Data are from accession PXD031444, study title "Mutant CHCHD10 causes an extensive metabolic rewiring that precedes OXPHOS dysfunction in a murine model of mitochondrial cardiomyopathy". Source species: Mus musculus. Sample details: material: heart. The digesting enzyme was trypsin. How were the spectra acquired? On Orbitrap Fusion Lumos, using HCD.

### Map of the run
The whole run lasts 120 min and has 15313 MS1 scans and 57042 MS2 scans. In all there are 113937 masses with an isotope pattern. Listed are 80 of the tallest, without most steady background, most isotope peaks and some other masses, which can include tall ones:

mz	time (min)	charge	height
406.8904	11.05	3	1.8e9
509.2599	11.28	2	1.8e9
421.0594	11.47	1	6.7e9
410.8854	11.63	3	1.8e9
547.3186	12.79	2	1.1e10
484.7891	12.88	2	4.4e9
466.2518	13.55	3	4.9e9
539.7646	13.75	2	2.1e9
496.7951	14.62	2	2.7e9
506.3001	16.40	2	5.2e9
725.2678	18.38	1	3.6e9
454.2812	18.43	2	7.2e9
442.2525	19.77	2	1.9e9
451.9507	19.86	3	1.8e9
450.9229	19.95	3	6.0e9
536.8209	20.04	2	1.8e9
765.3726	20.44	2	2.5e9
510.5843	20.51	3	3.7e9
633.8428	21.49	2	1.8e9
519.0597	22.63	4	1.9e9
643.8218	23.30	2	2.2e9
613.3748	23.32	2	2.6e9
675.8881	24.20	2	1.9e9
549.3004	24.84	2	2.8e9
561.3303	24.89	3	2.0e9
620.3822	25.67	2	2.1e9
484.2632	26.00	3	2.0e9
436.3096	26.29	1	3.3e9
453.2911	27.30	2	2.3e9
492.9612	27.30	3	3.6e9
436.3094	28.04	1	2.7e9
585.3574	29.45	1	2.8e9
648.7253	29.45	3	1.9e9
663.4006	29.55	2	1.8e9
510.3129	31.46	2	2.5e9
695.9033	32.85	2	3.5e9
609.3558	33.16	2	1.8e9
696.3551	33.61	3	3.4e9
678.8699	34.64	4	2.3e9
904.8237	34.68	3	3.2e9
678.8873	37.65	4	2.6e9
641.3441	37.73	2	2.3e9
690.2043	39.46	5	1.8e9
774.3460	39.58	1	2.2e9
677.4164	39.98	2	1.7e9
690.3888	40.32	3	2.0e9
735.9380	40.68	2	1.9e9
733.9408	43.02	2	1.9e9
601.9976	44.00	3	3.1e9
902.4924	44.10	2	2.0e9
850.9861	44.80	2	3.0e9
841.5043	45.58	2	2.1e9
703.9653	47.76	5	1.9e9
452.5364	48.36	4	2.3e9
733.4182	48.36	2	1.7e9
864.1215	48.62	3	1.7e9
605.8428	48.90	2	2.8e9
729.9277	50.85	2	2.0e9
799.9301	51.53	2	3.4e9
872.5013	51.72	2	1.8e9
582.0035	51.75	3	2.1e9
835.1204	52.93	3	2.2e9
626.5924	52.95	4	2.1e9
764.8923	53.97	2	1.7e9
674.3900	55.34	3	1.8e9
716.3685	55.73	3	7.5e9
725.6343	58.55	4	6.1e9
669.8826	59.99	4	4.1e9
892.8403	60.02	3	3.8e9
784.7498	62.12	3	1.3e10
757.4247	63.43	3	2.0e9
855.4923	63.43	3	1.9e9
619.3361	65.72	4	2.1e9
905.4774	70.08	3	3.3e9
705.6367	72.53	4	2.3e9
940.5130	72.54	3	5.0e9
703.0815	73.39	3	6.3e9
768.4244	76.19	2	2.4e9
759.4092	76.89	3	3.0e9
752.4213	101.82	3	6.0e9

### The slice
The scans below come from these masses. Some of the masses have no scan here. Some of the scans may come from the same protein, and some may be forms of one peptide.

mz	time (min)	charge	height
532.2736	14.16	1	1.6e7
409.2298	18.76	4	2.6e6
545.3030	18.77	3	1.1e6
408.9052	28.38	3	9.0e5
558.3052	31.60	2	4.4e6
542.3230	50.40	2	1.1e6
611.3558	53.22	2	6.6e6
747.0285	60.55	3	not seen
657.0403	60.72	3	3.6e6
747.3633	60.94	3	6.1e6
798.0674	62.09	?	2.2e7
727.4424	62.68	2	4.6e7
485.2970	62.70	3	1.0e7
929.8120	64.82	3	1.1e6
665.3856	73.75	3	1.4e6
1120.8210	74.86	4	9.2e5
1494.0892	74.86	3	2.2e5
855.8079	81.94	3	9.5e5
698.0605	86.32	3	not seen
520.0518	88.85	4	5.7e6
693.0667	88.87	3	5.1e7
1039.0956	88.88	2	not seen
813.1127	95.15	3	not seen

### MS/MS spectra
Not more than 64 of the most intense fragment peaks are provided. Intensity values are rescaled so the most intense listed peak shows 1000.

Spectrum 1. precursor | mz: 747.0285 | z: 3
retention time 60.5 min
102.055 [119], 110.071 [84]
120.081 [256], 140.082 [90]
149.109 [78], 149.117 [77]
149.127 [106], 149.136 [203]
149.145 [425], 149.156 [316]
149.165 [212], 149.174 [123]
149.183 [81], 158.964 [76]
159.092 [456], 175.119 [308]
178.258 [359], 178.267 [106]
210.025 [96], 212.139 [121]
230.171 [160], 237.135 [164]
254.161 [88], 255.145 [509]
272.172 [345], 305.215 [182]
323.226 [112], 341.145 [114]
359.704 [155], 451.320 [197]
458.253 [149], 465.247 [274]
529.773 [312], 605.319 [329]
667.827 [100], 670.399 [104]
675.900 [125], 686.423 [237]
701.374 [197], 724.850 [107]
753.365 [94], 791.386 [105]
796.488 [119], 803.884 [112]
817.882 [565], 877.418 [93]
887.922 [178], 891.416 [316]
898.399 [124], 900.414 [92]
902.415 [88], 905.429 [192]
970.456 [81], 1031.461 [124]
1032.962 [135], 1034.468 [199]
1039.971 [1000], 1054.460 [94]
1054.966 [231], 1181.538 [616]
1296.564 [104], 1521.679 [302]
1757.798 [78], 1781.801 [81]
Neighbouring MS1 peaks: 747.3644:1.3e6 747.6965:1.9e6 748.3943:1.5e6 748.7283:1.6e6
Assigned peaks: y1 +R at 175.119, y2 +P at 272.172, y3 +W at 458.253, y4 +F at 605.319, y6 +GE at 791.386, y7 +N at 905.429, y8 +E at 1034.468, y9 +F at 1181.538, y10 +D at 1296.564, y12 +PQ at 1521.679, y14^2 +PR at 887.922, b1 +[TMTpro]-C[Carbamidomethyl] at 465.247, b3^2 +PR at 359.704, b6^2 +PQD at 529.773, b8^2 +FE at 667.827, b9^2 +N at 724.850, b10^2 +G at 753.365, b11^2 +E at 817.882, b12^2 +F at 891.416, y2-H2O at 254.161, y2-NH3 at 255.145, y14-NH3 at 1757.798, b3-NH3 at 701.374, internal PQD at 341.145, Imm-E at 102.055, Imm-F at 120.081, Imm-W at 159.092, whole tag at 305.215
Peptide: [TMTpro]-C[Carbamidomethyl]PRPQDFENGEFWPR
Posterior probability: 99%
Protein: Complement factor B (Cfb, P04186)

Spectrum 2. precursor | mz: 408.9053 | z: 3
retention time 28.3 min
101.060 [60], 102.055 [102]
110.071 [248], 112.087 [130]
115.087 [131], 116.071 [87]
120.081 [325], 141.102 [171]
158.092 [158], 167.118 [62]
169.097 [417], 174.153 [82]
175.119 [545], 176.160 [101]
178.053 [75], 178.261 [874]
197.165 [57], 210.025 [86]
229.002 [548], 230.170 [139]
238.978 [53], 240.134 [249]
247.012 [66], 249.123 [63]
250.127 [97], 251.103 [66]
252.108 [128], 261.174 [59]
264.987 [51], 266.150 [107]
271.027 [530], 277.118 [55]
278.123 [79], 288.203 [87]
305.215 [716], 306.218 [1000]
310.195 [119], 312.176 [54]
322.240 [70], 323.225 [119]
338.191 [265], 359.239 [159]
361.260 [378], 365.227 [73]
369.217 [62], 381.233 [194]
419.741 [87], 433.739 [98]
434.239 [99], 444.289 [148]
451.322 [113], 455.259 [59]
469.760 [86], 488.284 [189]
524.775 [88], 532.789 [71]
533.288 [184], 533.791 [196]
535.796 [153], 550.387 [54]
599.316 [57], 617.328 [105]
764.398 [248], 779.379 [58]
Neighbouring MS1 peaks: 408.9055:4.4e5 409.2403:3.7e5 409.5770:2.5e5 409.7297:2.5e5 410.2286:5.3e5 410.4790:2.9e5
Assigned peaks: y1 +R at 175.119, y2 +L at 288.203, y3 +A at 359.239, y4 +E at 488.284, y5 +E at 617.328, y6 +F at 764.398, b3^2 +[TMTpro]-RFE at 369.217, b4^2 +E at 433.739, y1-NH3 at 158.092, y5-H2O at 599.316, Imm-E at 102.055, Imm-R-NH3 at 112.087, Imm-F at 120.081, whole tag at 305.215, b4^2 M+1 at 434.239
Peptide: [TMTpro]-RFEEALR
Posterior probability: 99%
Protein: Microtubule-associated tumor suppressor candidate 2 homolog (Mtus2, Q3UHD3)

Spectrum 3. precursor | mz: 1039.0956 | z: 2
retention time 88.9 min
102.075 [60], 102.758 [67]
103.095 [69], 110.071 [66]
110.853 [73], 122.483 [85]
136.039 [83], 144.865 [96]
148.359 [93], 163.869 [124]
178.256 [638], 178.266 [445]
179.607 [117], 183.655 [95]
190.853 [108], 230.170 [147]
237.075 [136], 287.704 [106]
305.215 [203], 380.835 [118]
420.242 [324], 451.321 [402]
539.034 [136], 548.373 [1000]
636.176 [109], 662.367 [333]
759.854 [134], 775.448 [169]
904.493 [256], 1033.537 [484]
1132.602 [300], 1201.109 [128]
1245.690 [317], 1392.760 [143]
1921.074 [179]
Assigned peaks: y1 +K[TMTpro] at 451.321, y2 +P at 548.373, b1 +[TMTpro]-D at 420.242, b3 +LE at 662.367, b4 +I at 775.448, b5 +E at 904.493, b6 +E at 1033.537, b7 +V at 1132.602, b8 +L at 1245.690, b9 +F at 1392.760, Imm-H at 110.071, whole tag at 305.215
Peptide: [TMTpro]-DLEIEEVLFHPK[TMTpro]
Posterior probability: 99%
Protein: Complement factor B (Cfb, P04186)

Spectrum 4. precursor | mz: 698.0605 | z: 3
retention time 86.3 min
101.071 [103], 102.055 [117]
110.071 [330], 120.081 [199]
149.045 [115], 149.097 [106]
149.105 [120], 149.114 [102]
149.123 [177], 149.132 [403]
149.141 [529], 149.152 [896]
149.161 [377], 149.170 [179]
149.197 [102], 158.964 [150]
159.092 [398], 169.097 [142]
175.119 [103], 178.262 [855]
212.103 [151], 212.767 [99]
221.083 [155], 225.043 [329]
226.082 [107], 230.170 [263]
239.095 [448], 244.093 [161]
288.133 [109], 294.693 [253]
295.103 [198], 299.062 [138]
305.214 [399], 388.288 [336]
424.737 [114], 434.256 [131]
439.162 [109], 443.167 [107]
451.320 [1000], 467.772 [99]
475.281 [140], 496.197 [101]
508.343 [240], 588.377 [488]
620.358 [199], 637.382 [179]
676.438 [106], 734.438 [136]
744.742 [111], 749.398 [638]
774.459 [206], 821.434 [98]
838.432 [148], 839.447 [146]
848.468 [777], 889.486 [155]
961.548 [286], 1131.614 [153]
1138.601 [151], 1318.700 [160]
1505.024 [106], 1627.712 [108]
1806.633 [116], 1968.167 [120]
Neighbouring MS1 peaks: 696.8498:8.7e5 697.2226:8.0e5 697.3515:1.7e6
Assigned peaks: y1 +K[TMTpro] at 451.320, y2 +H at 588.377, y2^2 at 294.693, y3 +W at 774.459, y4 +D at 889.486, y6 +LE at 1131.614, b1 +[TMTpro]-E at 434.256, b3 +SV at 620.358, b4 +E at 749.398, b5 +V at 848.468, b6 +L at 961.548, b9 +LED at 1318.700, b11^2 +WH at 821.434, Imm-E at 102.055, Imm-H at 110.071, Imm-W at 159.092, whole tag at 305.214
Peptide: [TMTpro]-ESVEVLLEDWHK[TMTpro]
Posterior probability: 99%
Protein: Nesprin-2 (Syne2, Q6ZWQ0)

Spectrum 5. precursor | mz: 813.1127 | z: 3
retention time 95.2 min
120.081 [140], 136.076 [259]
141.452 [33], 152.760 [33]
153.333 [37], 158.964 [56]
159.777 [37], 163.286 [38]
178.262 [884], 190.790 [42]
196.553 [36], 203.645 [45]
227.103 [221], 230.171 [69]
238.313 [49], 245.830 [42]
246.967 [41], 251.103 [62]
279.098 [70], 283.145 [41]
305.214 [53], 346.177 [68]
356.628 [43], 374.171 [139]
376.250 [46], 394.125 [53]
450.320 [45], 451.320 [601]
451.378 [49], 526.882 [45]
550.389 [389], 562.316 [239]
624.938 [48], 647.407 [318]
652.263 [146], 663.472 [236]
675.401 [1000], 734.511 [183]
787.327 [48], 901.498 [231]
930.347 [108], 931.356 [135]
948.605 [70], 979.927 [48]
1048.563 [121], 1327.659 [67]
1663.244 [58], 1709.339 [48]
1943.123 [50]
Assigned peaks: y1 +K[TMTpro] at 451.320, y2 +V at 550.389, y3 +L at 663.472, y4 +A at 734.511, y6 +DV at 948.605, b1 +[TMTpro]-A at 376.250, b3 +EG at 562.316, b4 +I at 675.401, b6 +PE at 901.498, b7 +F at 1048.563, a4 at 647.407, internal PE at 227.103, internal YD-CO at 251.103, internal YD at 279.098, internal PEF at 374.171, internal DYD at 394.125, internal PEFYD at 652.263, Imm-F at 120.081, Imm-Y at 136.076, whole tag at 305.214
Peptide: [TMTpro]-AEGIPEFYDYDVALVK[TMTpro]
Posterior probability: 99%
Protein: Complement factor B (Cfb, P04186)

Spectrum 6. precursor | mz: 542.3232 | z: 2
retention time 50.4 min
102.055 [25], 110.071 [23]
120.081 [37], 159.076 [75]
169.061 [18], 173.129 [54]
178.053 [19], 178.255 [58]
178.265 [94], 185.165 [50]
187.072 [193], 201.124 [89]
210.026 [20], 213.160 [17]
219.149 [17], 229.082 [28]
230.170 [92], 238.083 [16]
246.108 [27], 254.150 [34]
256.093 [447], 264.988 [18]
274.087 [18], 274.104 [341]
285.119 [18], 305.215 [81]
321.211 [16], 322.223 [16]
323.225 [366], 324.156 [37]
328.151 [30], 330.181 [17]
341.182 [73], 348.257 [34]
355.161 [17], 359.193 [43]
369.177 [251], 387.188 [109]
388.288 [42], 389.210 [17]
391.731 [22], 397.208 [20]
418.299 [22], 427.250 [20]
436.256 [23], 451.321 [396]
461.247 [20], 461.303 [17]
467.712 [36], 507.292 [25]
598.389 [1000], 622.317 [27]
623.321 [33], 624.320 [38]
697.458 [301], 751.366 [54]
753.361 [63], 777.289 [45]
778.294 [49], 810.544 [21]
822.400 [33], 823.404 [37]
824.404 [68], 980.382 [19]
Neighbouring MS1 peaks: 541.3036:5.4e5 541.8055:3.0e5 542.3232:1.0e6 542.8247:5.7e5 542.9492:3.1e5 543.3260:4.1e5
Assigned peaks: y1 +K[TMTpro] at 451.321, y2 +F at 598.389, y3 +V at 697.458, y4 +L at 810.544, b2 +DA at 187.072, b3 +S at 274.104, b4 +L at 387.188, b2-H2O at 169.061, b3-H2O at 256.093, b4-H2O at 369.177, a2 at 159.076, a3 at 246.108, a4 at 359.193, internal SL-CO at 173.129, internal LV-CO at 185.165, internal SL at 201.124, internal LV at 213.160, Imm-F at 120.081, whole tag at 305.215
Peptide: DASLVFK[TMTpro]
Posterior probability: 95%
Protein: ATP-binding cassette sub-family E member 1 (Abce1, P61222)

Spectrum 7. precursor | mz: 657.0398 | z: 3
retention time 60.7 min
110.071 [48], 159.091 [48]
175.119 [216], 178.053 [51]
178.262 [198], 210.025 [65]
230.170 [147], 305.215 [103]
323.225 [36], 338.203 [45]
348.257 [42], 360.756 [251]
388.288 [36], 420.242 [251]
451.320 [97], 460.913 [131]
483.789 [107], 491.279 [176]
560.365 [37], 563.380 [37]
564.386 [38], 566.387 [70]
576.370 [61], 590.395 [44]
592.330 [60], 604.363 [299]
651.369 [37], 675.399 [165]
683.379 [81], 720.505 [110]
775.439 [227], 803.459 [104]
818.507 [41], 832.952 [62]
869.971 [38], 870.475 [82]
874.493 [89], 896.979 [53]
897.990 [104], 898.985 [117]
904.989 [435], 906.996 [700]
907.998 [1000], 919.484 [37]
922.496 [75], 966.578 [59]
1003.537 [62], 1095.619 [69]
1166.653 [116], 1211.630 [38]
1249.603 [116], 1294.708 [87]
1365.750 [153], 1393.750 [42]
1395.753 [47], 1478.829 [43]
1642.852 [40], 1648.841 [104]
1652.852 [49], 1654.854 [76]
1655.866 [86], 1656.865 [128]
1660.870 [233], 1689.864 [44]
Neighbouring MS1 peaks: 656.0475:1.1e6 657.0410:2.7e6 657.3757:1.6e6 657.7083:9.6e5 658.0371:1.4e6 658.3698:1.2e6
Assigned peaks: y1 +R at 175.119, y3 +LK[TMTpro] at 720.505, y3^2 at 360.756, y5 +MD at 966.578, y5^2 at 483.789, y6 +E at 1095.619, y7 +A at 1166.653, y8 +Q at 1294.708, y9 +A at 1365.750, y9^2 at 683.379, y10 +I at 1478.829, y11^2 +A at 775.439, b1 +[TMTpro]-D at 420.242, b2 +A at 491.279, b3 +I at 604.363, b4 +A at 675.399, b5 +Q at 803.459, b6 +A at 874.493, b7 +E at 1003.537, b9 +MD at 1249.603, y2-NH3 at 590.395, y4-NH3 at 818.507, a3 at 576.370, parent-NH3^3 at 651.369, whole tag at 305.215
Peptide: [TMTpro]-DAIAQAEMDLK[TMTpro]R
Posterior probability: 99%
Protein: Calcium uniporter protein, mitochondrial (Mcu, Q3UMR5)

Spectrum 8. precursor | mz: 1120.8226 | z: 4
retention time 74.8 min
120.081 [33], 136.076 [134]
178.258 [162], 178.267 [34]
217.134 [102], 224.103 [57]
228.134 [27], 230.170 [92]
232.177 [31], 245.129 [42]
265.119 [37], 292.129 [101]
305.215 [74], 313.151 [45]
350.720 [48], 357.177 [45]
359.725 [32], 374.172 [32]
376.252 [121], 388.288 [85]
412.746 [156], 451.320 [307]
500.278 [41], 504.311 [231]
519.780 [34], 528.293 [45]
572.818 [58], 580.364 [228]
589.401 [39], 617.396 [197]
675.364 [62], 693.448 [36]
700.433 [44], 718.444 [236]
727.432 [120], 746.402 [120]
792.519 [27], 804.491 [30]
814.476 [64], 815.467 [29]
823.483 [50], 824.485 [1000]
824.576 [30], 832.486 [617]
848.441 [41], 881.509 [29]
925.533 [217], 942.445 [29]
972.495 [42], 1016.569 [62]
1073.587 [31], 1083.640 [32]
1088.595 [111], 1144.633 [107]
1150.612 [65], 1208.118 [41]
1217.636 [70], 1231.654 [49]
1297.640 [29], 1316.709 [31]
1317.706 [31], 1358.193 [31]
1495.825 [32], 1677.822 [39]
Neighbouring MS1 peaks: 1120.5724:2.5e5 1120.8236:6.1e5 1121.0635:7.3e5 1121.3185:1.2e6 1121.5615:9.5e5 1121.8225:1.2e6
Assigned peaks: y1 +K[TMTpro] at 451.320, y2 +E at 580.364, y3 +F at 727.432, y4 +P at 824.485, y4^2 at 412.746, y5 +T at 925.533, y6 +Y at 1088.595, y7 +E at 1217.636, y8 +V at 1316.709, b1 +[TMTpro]-A at 376.252, b2 +Q at 504.311, b3 +I at 617.396, b4 +T at 718.444, b5 +N at 832.486, b7 +PS at 1016.569, b8 +G at 1073.587, b9 +A at 1144.633, b10 +S at 1231.654, b16^2 at 1150.612, b17^2 +D at 1208.118, b20^2 +NAD at 1358.193, b4-H2O at 700.433, b5-H2O at 814.476, b5-NH3 at 815.467, a3 at 589.401, a5 at 804.491, internal PF-CO at 217.134, internal QV at 228.134, internal PF at 245.129, internal TY at 265.119, internal YQ at 292.129, internal TNP at 313.151, internal QVE at 357.177, internal PFE at 374.172, Imm-F at 120.081, Imm-Y at 136.076, whole tag at 305.215, y8 M+1 at 1317.706
Peptide: [TMTpro]-AQITNPSGASTEC[Carbamidomethyl]FVK[TMTpro]DNADGTYQVEYTPFEK[TMTpro]
Posterior probability: 99%
Protein: Filamin-B (Flnb, Q80X90)

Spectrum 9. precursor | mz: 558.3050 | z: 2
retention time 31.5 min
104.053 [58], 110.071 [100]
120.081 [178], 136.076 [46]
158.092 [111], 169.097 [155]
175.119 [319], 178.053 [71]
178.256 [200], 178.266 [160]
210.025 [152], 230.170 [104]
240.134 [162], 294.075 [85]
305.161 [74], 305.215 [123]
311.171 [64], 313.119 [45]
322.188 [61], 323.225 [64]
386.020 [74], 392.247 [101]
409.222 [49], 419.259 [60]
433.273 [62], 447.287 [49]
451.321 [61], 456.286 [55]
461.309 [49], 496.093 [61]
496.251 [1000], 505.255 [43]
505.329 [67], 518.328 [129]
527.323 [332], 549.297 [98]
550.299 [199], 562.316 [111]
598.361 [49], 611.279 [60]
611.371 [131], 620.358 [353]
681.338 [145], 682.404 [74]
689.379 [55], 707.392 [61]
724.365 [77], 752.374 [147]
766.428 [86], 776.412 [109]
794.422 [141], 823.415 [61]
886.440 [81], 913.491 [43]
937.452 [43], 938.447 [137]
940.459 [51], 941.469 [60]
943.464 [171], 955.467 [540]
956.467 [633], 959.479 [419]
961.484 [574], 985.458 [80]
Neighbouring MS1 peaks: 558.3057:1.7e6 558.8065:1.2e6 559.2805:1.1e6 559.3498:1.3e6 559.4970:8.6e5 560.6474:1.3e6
Assigned peaks: y1 +R at 175.119, y2 +F at 322.188, y3 +S at 409.222, y4 +S at 496.251, y5 +D at 611.279, y6 +I at 724.365, b1 +[TMTpro]-S at 392.247, b2 +I at 505.329, b3 +D at 620.358, b4 +S at 707.392, b5 +S at 794.422, y1-NH3 at 158.092, y2-NH3 at 305.161, b4-H2O at 689.379, b5-H2O at 776.412, a5 at 766.428, parent-H2O^2 at 549.297, Imm-F at 120.081, whole tag at 305.215
Peptide: [TMTpro]-SIDSSFR
Posterior probability: 99%
Protein: Heat shock 70 kDa protein 12B (Hspa12b, Q9CZJ2)

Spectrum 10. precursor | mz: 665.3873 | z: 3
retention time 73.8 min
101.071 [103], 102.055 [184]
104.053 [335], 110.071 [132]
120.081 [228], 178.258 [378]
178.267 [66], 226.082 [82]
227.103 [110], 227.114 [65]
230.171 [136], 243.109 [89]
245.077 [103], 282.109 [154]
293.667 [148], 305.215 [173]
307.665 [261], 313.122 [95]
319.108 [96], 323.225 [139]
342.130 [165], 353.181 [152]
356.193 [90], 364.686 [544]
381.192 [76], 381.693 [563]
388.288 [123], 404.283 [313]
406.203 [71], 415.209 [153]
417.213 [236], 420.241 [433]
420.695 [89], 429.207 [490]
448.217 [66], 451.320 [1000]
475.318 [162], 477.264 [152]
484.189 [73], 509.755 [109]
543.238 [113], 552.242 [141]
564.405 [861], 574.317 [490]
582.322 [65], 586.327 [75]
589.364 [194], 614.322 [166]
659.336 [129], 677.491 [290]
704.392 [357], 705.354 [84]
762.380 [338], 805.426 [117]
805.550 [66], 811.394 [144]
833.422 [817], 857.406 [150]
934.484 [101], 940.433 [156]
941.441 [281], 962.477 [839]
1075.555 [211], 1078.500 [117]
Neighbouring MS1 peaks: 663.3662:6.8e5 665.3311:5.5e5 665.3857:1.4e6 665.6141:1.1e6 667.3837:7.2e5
Assigned peaks: y1 +K[TMTpro] at 451.320, y2 +L at 564.405, y3 +L at 677.491, y4 +Q at 805.550, b1 +[TMTpro]-V at 404.283, b2 +A at 475.318, b3 +N at 589.364, b4 +D at 704.392, b5 +E at 833.422, b6 +E at 962.477, b7 +L at 1075.555, a6 at 934.484, internal LNQ at 356.193, Imm-Q at 101.071, Imm-E at 102.055, whole tag at 305.215
Peptide: [TMTpro]-VANDEELNQLLK[TMTpro]
Posterior probability: 99%
Protein: Core histone macro-H2A.1 (Macroh2a1, Q9QZQ8) (or a close relative)

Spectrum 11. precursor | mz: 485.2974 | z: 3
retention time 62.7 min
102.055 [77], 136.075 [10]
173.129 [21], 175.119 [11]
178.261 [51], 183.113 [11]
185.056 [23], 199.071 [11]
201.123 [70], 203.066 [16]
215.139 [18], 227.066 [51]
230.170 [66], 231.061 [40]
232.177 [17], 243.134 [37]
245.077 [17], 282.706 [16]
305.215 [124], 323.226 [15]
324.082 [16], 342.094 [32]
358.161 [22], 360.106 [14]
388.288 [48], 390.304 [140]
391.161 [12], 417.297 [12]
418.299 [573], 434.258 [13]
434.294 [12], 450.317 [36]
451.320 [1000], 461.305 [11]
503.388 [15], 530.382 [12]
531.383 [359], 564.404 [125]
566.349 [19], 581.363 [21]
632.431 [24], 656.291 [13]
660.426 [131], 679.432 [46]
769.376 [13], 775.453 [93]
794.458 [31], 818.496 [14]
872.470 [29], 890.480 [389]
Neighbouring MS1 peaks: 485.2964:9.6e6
Assigned peaks: y1 +K[TMTpro] at 451.320, y2 +L at 564.404, y2^2 at 282.706, y3 +D at 679.432, y4 +D at 794.458, b1 +[TMTpro]-I at 418.299, b2 +L at 531.383, b3 +E at 660.426, b4 +D at 775.453, b5 +D at 890.480, y1-NH3 at 434.294, b5-H2O at 872.470, a1 at 390.304, a2 at 503.388, a3 at 632.431, internal DD-CO at 203.066, internal LE-CO at 215.139, internal ED-H2O at 227.066, internal DD at 231.061, internal LE at 243.134, internal ED at 245.077, internal EDD-H2O at 342.094, internal LED at 358.161, internal EDD at 360.106, Imm-E at 102.055, whole tag at 305.215
Peptide: [TMTpro]-ILEDDLK[TMTpro]
Posterior probability: 99%
Protein: ATP-binding cassette sub-family E member 1 (Abce1, P61222)

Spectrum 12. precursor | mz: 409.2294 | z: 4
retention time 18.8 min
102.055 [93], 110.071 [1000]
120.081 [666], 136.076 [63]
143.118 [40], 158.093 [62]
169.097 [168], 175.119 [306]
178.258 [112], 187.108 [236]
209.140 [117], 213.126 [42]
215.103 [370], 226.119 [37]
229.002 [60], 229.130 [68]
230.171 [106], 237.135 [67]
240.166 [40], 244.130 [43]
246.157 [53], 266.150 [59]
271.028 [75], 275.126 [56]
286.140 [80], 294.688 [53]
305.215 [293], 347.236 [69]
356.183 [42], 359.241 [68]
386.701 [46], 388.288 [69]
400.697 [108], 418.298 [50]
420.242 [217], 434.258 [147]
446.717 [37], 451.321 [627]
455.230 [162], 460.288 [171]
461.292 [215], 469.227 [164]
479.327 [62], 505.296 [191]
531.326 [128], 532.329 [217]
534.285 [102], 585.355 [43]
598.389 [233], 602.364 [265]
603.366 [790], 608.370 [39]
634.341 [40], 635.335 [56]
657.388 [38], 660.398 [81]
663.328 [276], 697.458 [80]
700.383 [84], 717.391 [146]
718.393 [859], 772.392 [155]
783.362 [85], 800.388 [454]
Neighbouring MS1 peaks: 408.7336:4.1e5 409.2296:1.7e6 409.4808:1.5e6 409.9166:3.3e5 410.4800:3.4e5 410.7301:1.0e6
Assigned peaks: y1 +K[TMTpro] at 451.321, y2 +F at 598.389, y3 +V at 697.458, b1 +[TMTpro]-D at 420.242, b2 +N at 534.285, b3 +E at 663.328, b4 +H at 800.388, b4^2 at 400.697, b5^2 +H at 469.227, b4-NH3 at 783.362, a3 at 635.335, a4 at 772.392, Imm-E at 102.055, Imm-H at 110.071, Imm-F at 120.081, whole tag at 305.215
Peptide: [TMTpro]-DNEHHVFK[TMTpro]
Posterior probability: 99%
Protein: Complement factor B (Cfb, P04186)

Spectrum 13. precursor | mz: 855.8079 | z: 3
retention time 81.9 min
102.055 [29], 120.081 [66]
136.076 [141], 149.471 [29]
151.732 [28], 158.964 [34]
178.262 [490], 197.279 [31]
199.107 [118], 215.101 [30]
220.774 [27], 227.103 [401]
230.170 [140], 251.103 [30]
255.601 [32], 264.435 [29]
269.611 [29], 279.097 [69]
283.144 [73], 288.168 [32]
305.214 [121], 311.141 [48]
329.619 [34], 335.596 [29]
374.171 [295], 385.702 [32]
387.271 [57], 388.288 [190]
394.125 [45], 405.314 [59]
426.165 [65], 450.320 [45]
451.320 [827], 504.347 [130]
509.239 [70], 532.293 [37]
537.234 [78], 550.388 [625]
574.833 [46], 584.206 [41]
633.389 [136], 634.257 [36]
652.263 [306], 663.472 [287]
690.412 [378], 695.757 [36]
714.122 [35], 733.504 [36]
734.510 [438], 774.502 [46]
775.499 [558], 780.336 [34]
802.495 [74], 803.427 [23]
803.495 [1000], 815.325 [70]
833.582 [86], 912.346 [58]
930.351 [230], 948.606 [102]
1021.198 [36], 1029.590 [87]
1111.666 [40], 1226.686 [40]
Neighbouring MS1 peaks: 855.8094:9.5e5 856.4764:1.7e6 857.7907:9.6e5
Against scan 5, this peptide measures about 128.09 Da heavier. Shared peaks include that scan's y1, y2, y3, y4 and y6. Moved by the same mass: that scan's b1 to 504.347 (b2 here), b3 to 690.412 (b4 here), b4 to 803.495 (b5 here), b6 to 1029.590 (b7 here).
Assigned peaks: y1 +K[TMTpro] at 451.320, y2 +V at 550.388, y3 +L at 663.472, y4 +A at 734.510, y5 +V at 833.582, y6 +D at 948.606, y7 +Y at 1111.666, y8 +D at 1226.686, b2 +K[TMTpro]A at 504.347, b3 +E at 633.389, b4 +G at 690.412, b5 +I at 803.495, b7 +PE at 1029.590, a1 at 405.314, a5 at 775.499, internal PE-CO at 199.107, internal DV at 215.101, internal PE at 227.103, internal YD-CO at 251.103, internal YD at 279.097, internal FY-CO at 283.144, internal FY at 311.141, internal PEF at 374.171, internal DYD at 394.125, internal FYD at 426.165, internal PEFY at 537.234, internal PEFYD at 652.263, internal PEFYDY at 815.325, Imm-E at 102.055, Imm-F at 120.081, Imm-Y at 136.076, whole tag at 305.214
Peptide: K[TMTpro]AEGIPEFYDYDVALVK[TMTpro]
Posterior probability: 99%
Protein: Complement factor B (Cfb, P04186)

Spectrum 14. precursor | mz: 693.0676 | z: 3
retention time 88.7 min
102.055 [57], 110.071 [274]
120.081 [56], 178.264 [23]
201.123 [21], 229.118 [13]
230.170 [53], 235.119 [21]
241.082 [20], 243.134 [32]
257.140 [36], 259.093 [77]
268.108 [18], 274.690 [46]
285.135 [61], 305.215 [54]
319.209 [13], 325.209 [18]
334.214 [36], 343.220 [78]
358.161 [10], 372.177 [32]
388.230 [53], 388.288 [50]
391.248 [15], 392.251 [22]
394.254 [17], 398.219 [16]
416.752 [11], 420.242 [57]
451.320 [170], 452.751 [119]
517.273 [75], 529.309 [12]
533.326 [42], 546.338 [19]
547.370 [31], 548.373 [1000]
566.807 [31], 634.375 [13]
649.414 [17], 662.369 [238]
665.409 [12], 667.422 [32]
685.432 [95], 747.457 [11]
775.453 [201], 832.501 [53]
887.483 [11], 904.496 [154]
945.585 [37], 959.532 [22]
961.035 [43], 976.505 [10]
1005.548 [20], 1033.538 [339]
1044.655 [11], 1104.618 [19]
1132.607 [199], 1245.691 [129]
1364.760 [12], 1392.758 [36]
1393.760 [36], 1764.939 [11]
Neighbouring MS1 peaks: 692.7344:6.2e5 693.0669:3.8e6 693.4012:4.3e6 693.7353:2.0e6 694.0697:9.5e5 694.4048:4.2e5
Same neutral mass as scan 3, in a different charge state and at about the same time. The peaks in common include scan 3's b4, b5, b6, b7, b8, b9, y1 and y2.
Assigned peaks: y1 +K[TMTpro] at 451.320, y2 +P at 548.373, y2^2 at 274.690, y3 +H at 685.432, y3^2 at 343.220, y4 +F at 832.501, y4^2 at 416.752, y5 +L at 945.585, y6 +V at 1044.655, b1 +[TMTpro]-D at 420.242, b2 +L at 533.326, b3 +E at 662.369, b4 +I at 775.453, b5 +E at 904.496, b6 +E at 1033.538, b7 +V at 1132.607, b8 +L at 1245.691, b9 +F at 1392.758, y3-H2O at 667.422, a1 at 392.251, a3 at 634.375, a4 at 747.457, a6 at 1005.548, a7 at 1104.618, a9 at 1364.760, internal EV-CO at 201.123, internal EV at 229.118, internal HP at 235.119, internal EE-H2O at 241.082, internal LE at 243.134, internal FH-CO at 257.140, internal EE at 259.093, internal FH at 285.135, internal EEV at 358.161, internal EIE at 372.177, internal LFH at 398.219, Imm-E at 102.055, Imm-H at 110.071, Imm-F at 120.081, whole tag at 305.215, b9 M+1 at 1393.760
Peptide: [TMTpro]-DLEIEEVLFHPK[TMTpro]
Posterior probability: 99%
Protein: Complement factor B (Cfb, P04186)

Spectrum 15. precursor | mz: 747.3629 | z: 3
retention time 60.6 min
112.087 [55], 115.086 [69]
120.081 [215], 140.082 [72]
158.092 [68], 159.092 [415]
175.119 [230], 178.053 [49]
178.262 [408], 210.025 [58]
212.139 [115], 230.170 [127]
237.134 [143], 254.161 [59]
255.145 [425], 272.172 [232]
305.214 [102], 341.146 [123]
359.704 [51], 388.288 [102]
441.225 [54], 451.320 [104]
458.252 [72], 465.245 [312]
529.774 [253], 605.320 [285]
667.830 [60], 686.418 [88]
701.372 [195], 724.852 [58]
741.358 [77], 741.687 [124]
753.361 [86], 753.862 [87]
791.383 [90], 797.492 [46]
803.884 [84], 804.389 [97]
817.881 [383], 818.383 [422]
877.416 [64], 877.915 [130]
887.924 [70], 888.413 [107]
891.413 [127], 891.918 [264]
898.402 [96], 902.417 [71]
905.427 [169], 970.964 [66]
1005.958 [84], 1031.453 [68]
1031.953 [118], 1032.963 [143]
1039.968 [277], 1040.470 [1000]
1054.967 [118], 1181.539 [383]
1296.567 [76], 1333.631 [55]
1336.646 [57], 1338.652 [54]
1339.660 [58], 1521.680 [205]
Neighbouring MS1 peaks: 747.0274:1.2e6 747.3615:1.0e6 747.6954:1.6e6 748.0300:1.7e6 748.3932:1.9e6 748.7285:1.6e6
Assigned peaks: y1 +R at 175.119, y2 +P at 272.172, y3 +W at 458.252, y4 +F at 605.320, y6 +GE at 791.383, y7 +N at 905.427, y9 +FE at 1181.539, y10 +D at 1296.567, y12 +PQ at 1521.680, y14^2 +PR at 887.924, b1 +[TMTpro]-C[Carbamidomethyl] at 465.245, b3^2 +PR at 359.704, b6^2 +PQD at 529.774, b8^2 +FE at 667.830, b9^2 +N at 724.852, b10^2 +G at 753.361, b11^2 +E at 817.881, b12^2 +F at 891.413, y1-NH3 at 158.092, y2-H2O at 254.161, y2-NH3 at 255.145, y3-NH3 at 441.225, b3-NH3 at 701.372, parent-NH3^3 at 741.358, internal PQD at 341.146, Imm-R-NH3 at 112.087, Imm-F at 120.081, Imm-W at 159.092, whole tag at 305.214, parent-NH3^3 M+1 at 741.687, b10^2 M+1 at 753.862, b11^2 M+1 at 818.383, b12^2 M+1 at 891.918
Peptide: [TMTpro]-C[Carbamidomethyl]PRPQDFENGEFWPR selected as M+1
Posterior probability: 99%
Protein: Complement factor B (Cfb, P04186)

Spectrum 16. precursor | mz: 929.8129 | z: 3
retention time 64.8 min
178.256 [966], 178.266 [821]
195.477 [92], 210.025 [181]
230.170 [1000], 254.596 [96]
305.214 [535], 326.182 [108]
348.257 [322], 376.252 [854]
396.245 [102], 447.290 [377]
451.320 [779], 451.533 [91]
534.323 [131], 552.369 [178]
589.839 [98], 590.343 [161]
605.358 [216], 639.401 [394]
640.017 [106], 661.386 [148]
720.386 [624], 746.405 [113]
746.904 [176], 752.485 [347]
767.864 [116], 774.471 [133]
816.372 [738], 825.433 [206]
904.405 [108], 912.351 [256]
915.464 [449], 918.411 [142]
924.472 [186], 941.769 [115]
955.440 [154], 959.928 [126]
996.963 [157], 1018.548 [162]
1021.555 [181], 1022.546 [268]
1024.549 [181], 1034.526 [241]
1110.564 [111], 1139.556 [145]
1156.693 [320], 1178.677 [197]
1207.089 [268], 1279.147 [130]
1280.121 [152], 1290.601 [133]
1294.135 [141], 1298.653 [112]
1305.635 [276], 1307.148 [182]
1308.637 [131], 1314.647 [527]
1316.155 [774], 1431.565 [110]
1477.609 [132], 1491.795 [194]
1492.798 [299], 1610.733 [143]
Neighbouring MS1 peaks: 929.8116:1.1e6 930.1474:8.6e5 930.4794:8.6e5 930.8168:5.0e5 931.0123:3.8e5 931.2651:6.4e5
Assigned peaks: y1 +K[TMTpro] at 451.320, y2 +T at 552.369, y3 +S at 639.401, y4 +L at 752.485, y8 at 1156.693, y11 +PTD[Cation:Na] at 1491.795, y11^2 at 746.405, y13^2 +GT at 825.433, y17^2 at 1034.526, b1 +[TMTpro]-A at 376.252, b2 +A at 447.290, b3 +S at 534.323, b4 +A at 605.358, b5 +D at 720.386, a1 at 348.257, whole tag at 305.214, y11^2 M+1 at 746.904, y11 M+1 at 1492.798
Peptide: [TMTpro]-AASADSTTEGTPTDGFTVLSTK[TMTpro] and a sodium ion in place of a proton (+21.982 Da), position not fixed by the fragments
Posterior probability: 90%
Protein: Core histone macro-H2A.1 (Macroh2a1, Q9QZQ8)

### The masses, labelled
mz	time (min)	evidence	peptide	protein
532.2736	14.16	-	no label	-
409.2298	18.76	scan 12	[TMTpro]-DNEHHVFK[TMTpro]	Cfb
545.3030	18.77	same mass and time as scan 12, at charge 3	[TMTpro]-DNEHHVFK[TMTpro]	Cfb
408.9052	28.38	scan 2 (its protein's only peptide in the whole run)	[TMTpro]-RFEEALR	Mtus2 (rests on one peptide)
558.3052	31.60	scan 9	[TMTpro]-SIDSSFR	Hspa12b
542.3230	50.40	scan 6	DASLVFK[TMTpro]	Abce1
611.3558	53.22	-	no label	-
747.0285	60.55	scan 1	[TMTpro]-C[Carbamidomethyl]PRPQDFENGEFWPR	Cfb
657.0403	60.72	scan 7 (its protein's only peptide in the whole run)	[TMTpro]-DAIAQAEMDLK[TMTpro]R	Mcu (rests on one peptide)
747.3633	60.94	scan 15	[TMTpro]-C[Carbamidomethyl]PRPQDFENGEFWPR selected as M+1	Cfb
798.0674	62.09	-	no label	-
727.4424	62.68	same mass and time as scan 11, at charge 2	[TMTpro]-ILEDDLK[TMTpro]	Abce1
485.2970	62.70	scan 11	[TMTpro]-ILEDDLK[TMTpro]	Abce1
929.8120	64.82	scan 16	[TMTpro]-AASADSTTEGTPTDGFTVLSTK[TMTpro] and a sodium ion in place of a proton (+21.982 Da), position not fixed by the fragments	Macroh2a1
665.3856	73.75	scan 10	[TMTpro]-VANDEELNQLLK[TMTpro]	Macroh2a1 (or a close relative)
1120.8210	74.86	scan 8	[TMTpro]-AQITNPSGASTEC[Carbamidomethyl]FVK[TMTpro]DNADGTYQVEYTPFEK[TMTpro]	Flnb
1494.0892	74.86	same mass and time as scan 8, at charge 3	[TMTpro]-AQITNPSGASTEC[Carbamidomethyl]FVK[TMTpro]DNADGTYQVEYTPFEK[TMTpro]	Flnb
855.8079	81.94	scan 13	K[TMTpro]AEGIPEFYDYDVALVK[TMTpro]	Cfb
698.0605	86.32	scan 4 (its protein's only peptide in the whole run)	[TMTpro]-ESVEVLLEDWHK[TMTpro]	Syne2 (rests on one peptide)
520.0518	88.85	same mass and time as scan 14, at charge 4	[TMTpro]-DLEIEEVLFHPK[TMTpro]	Cfb
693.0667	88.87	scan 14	[TMTpro]-DLEIEEVLFHPK[TMTpro]	Cfb
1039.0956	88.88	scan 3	[TMTpro]-DLEIEEVLFHPK[TMTpro]	Cfb
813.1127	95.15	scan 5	[TMTpro]-AEGIPEFYDYDVALVK[TMTpro]	Cfb

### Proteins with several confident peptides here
- Scans 1, 3, 5, 12, 13, 14 and 15: 5 peptides of Complement factor B (Cfb, P04186). These scans cover residues 100-114, 444-451, 544-555 and 562-578 of its 761 residues.
- Scans 6 and 11: 2 peptides of ATP-binding cassette sub-family E member 1 (Abce1, P61222). These scans cover residues 159-165 and 326-332 of its 599 residues.
- Scans 10 and 16: 2 peptides of Core histone macro-H2A.1 (Macroh2a1, Q9QZQ8). These scans cover residues 85-96 and 168-189 of its 369 residues. 1 of the peptides could also come from a close relative.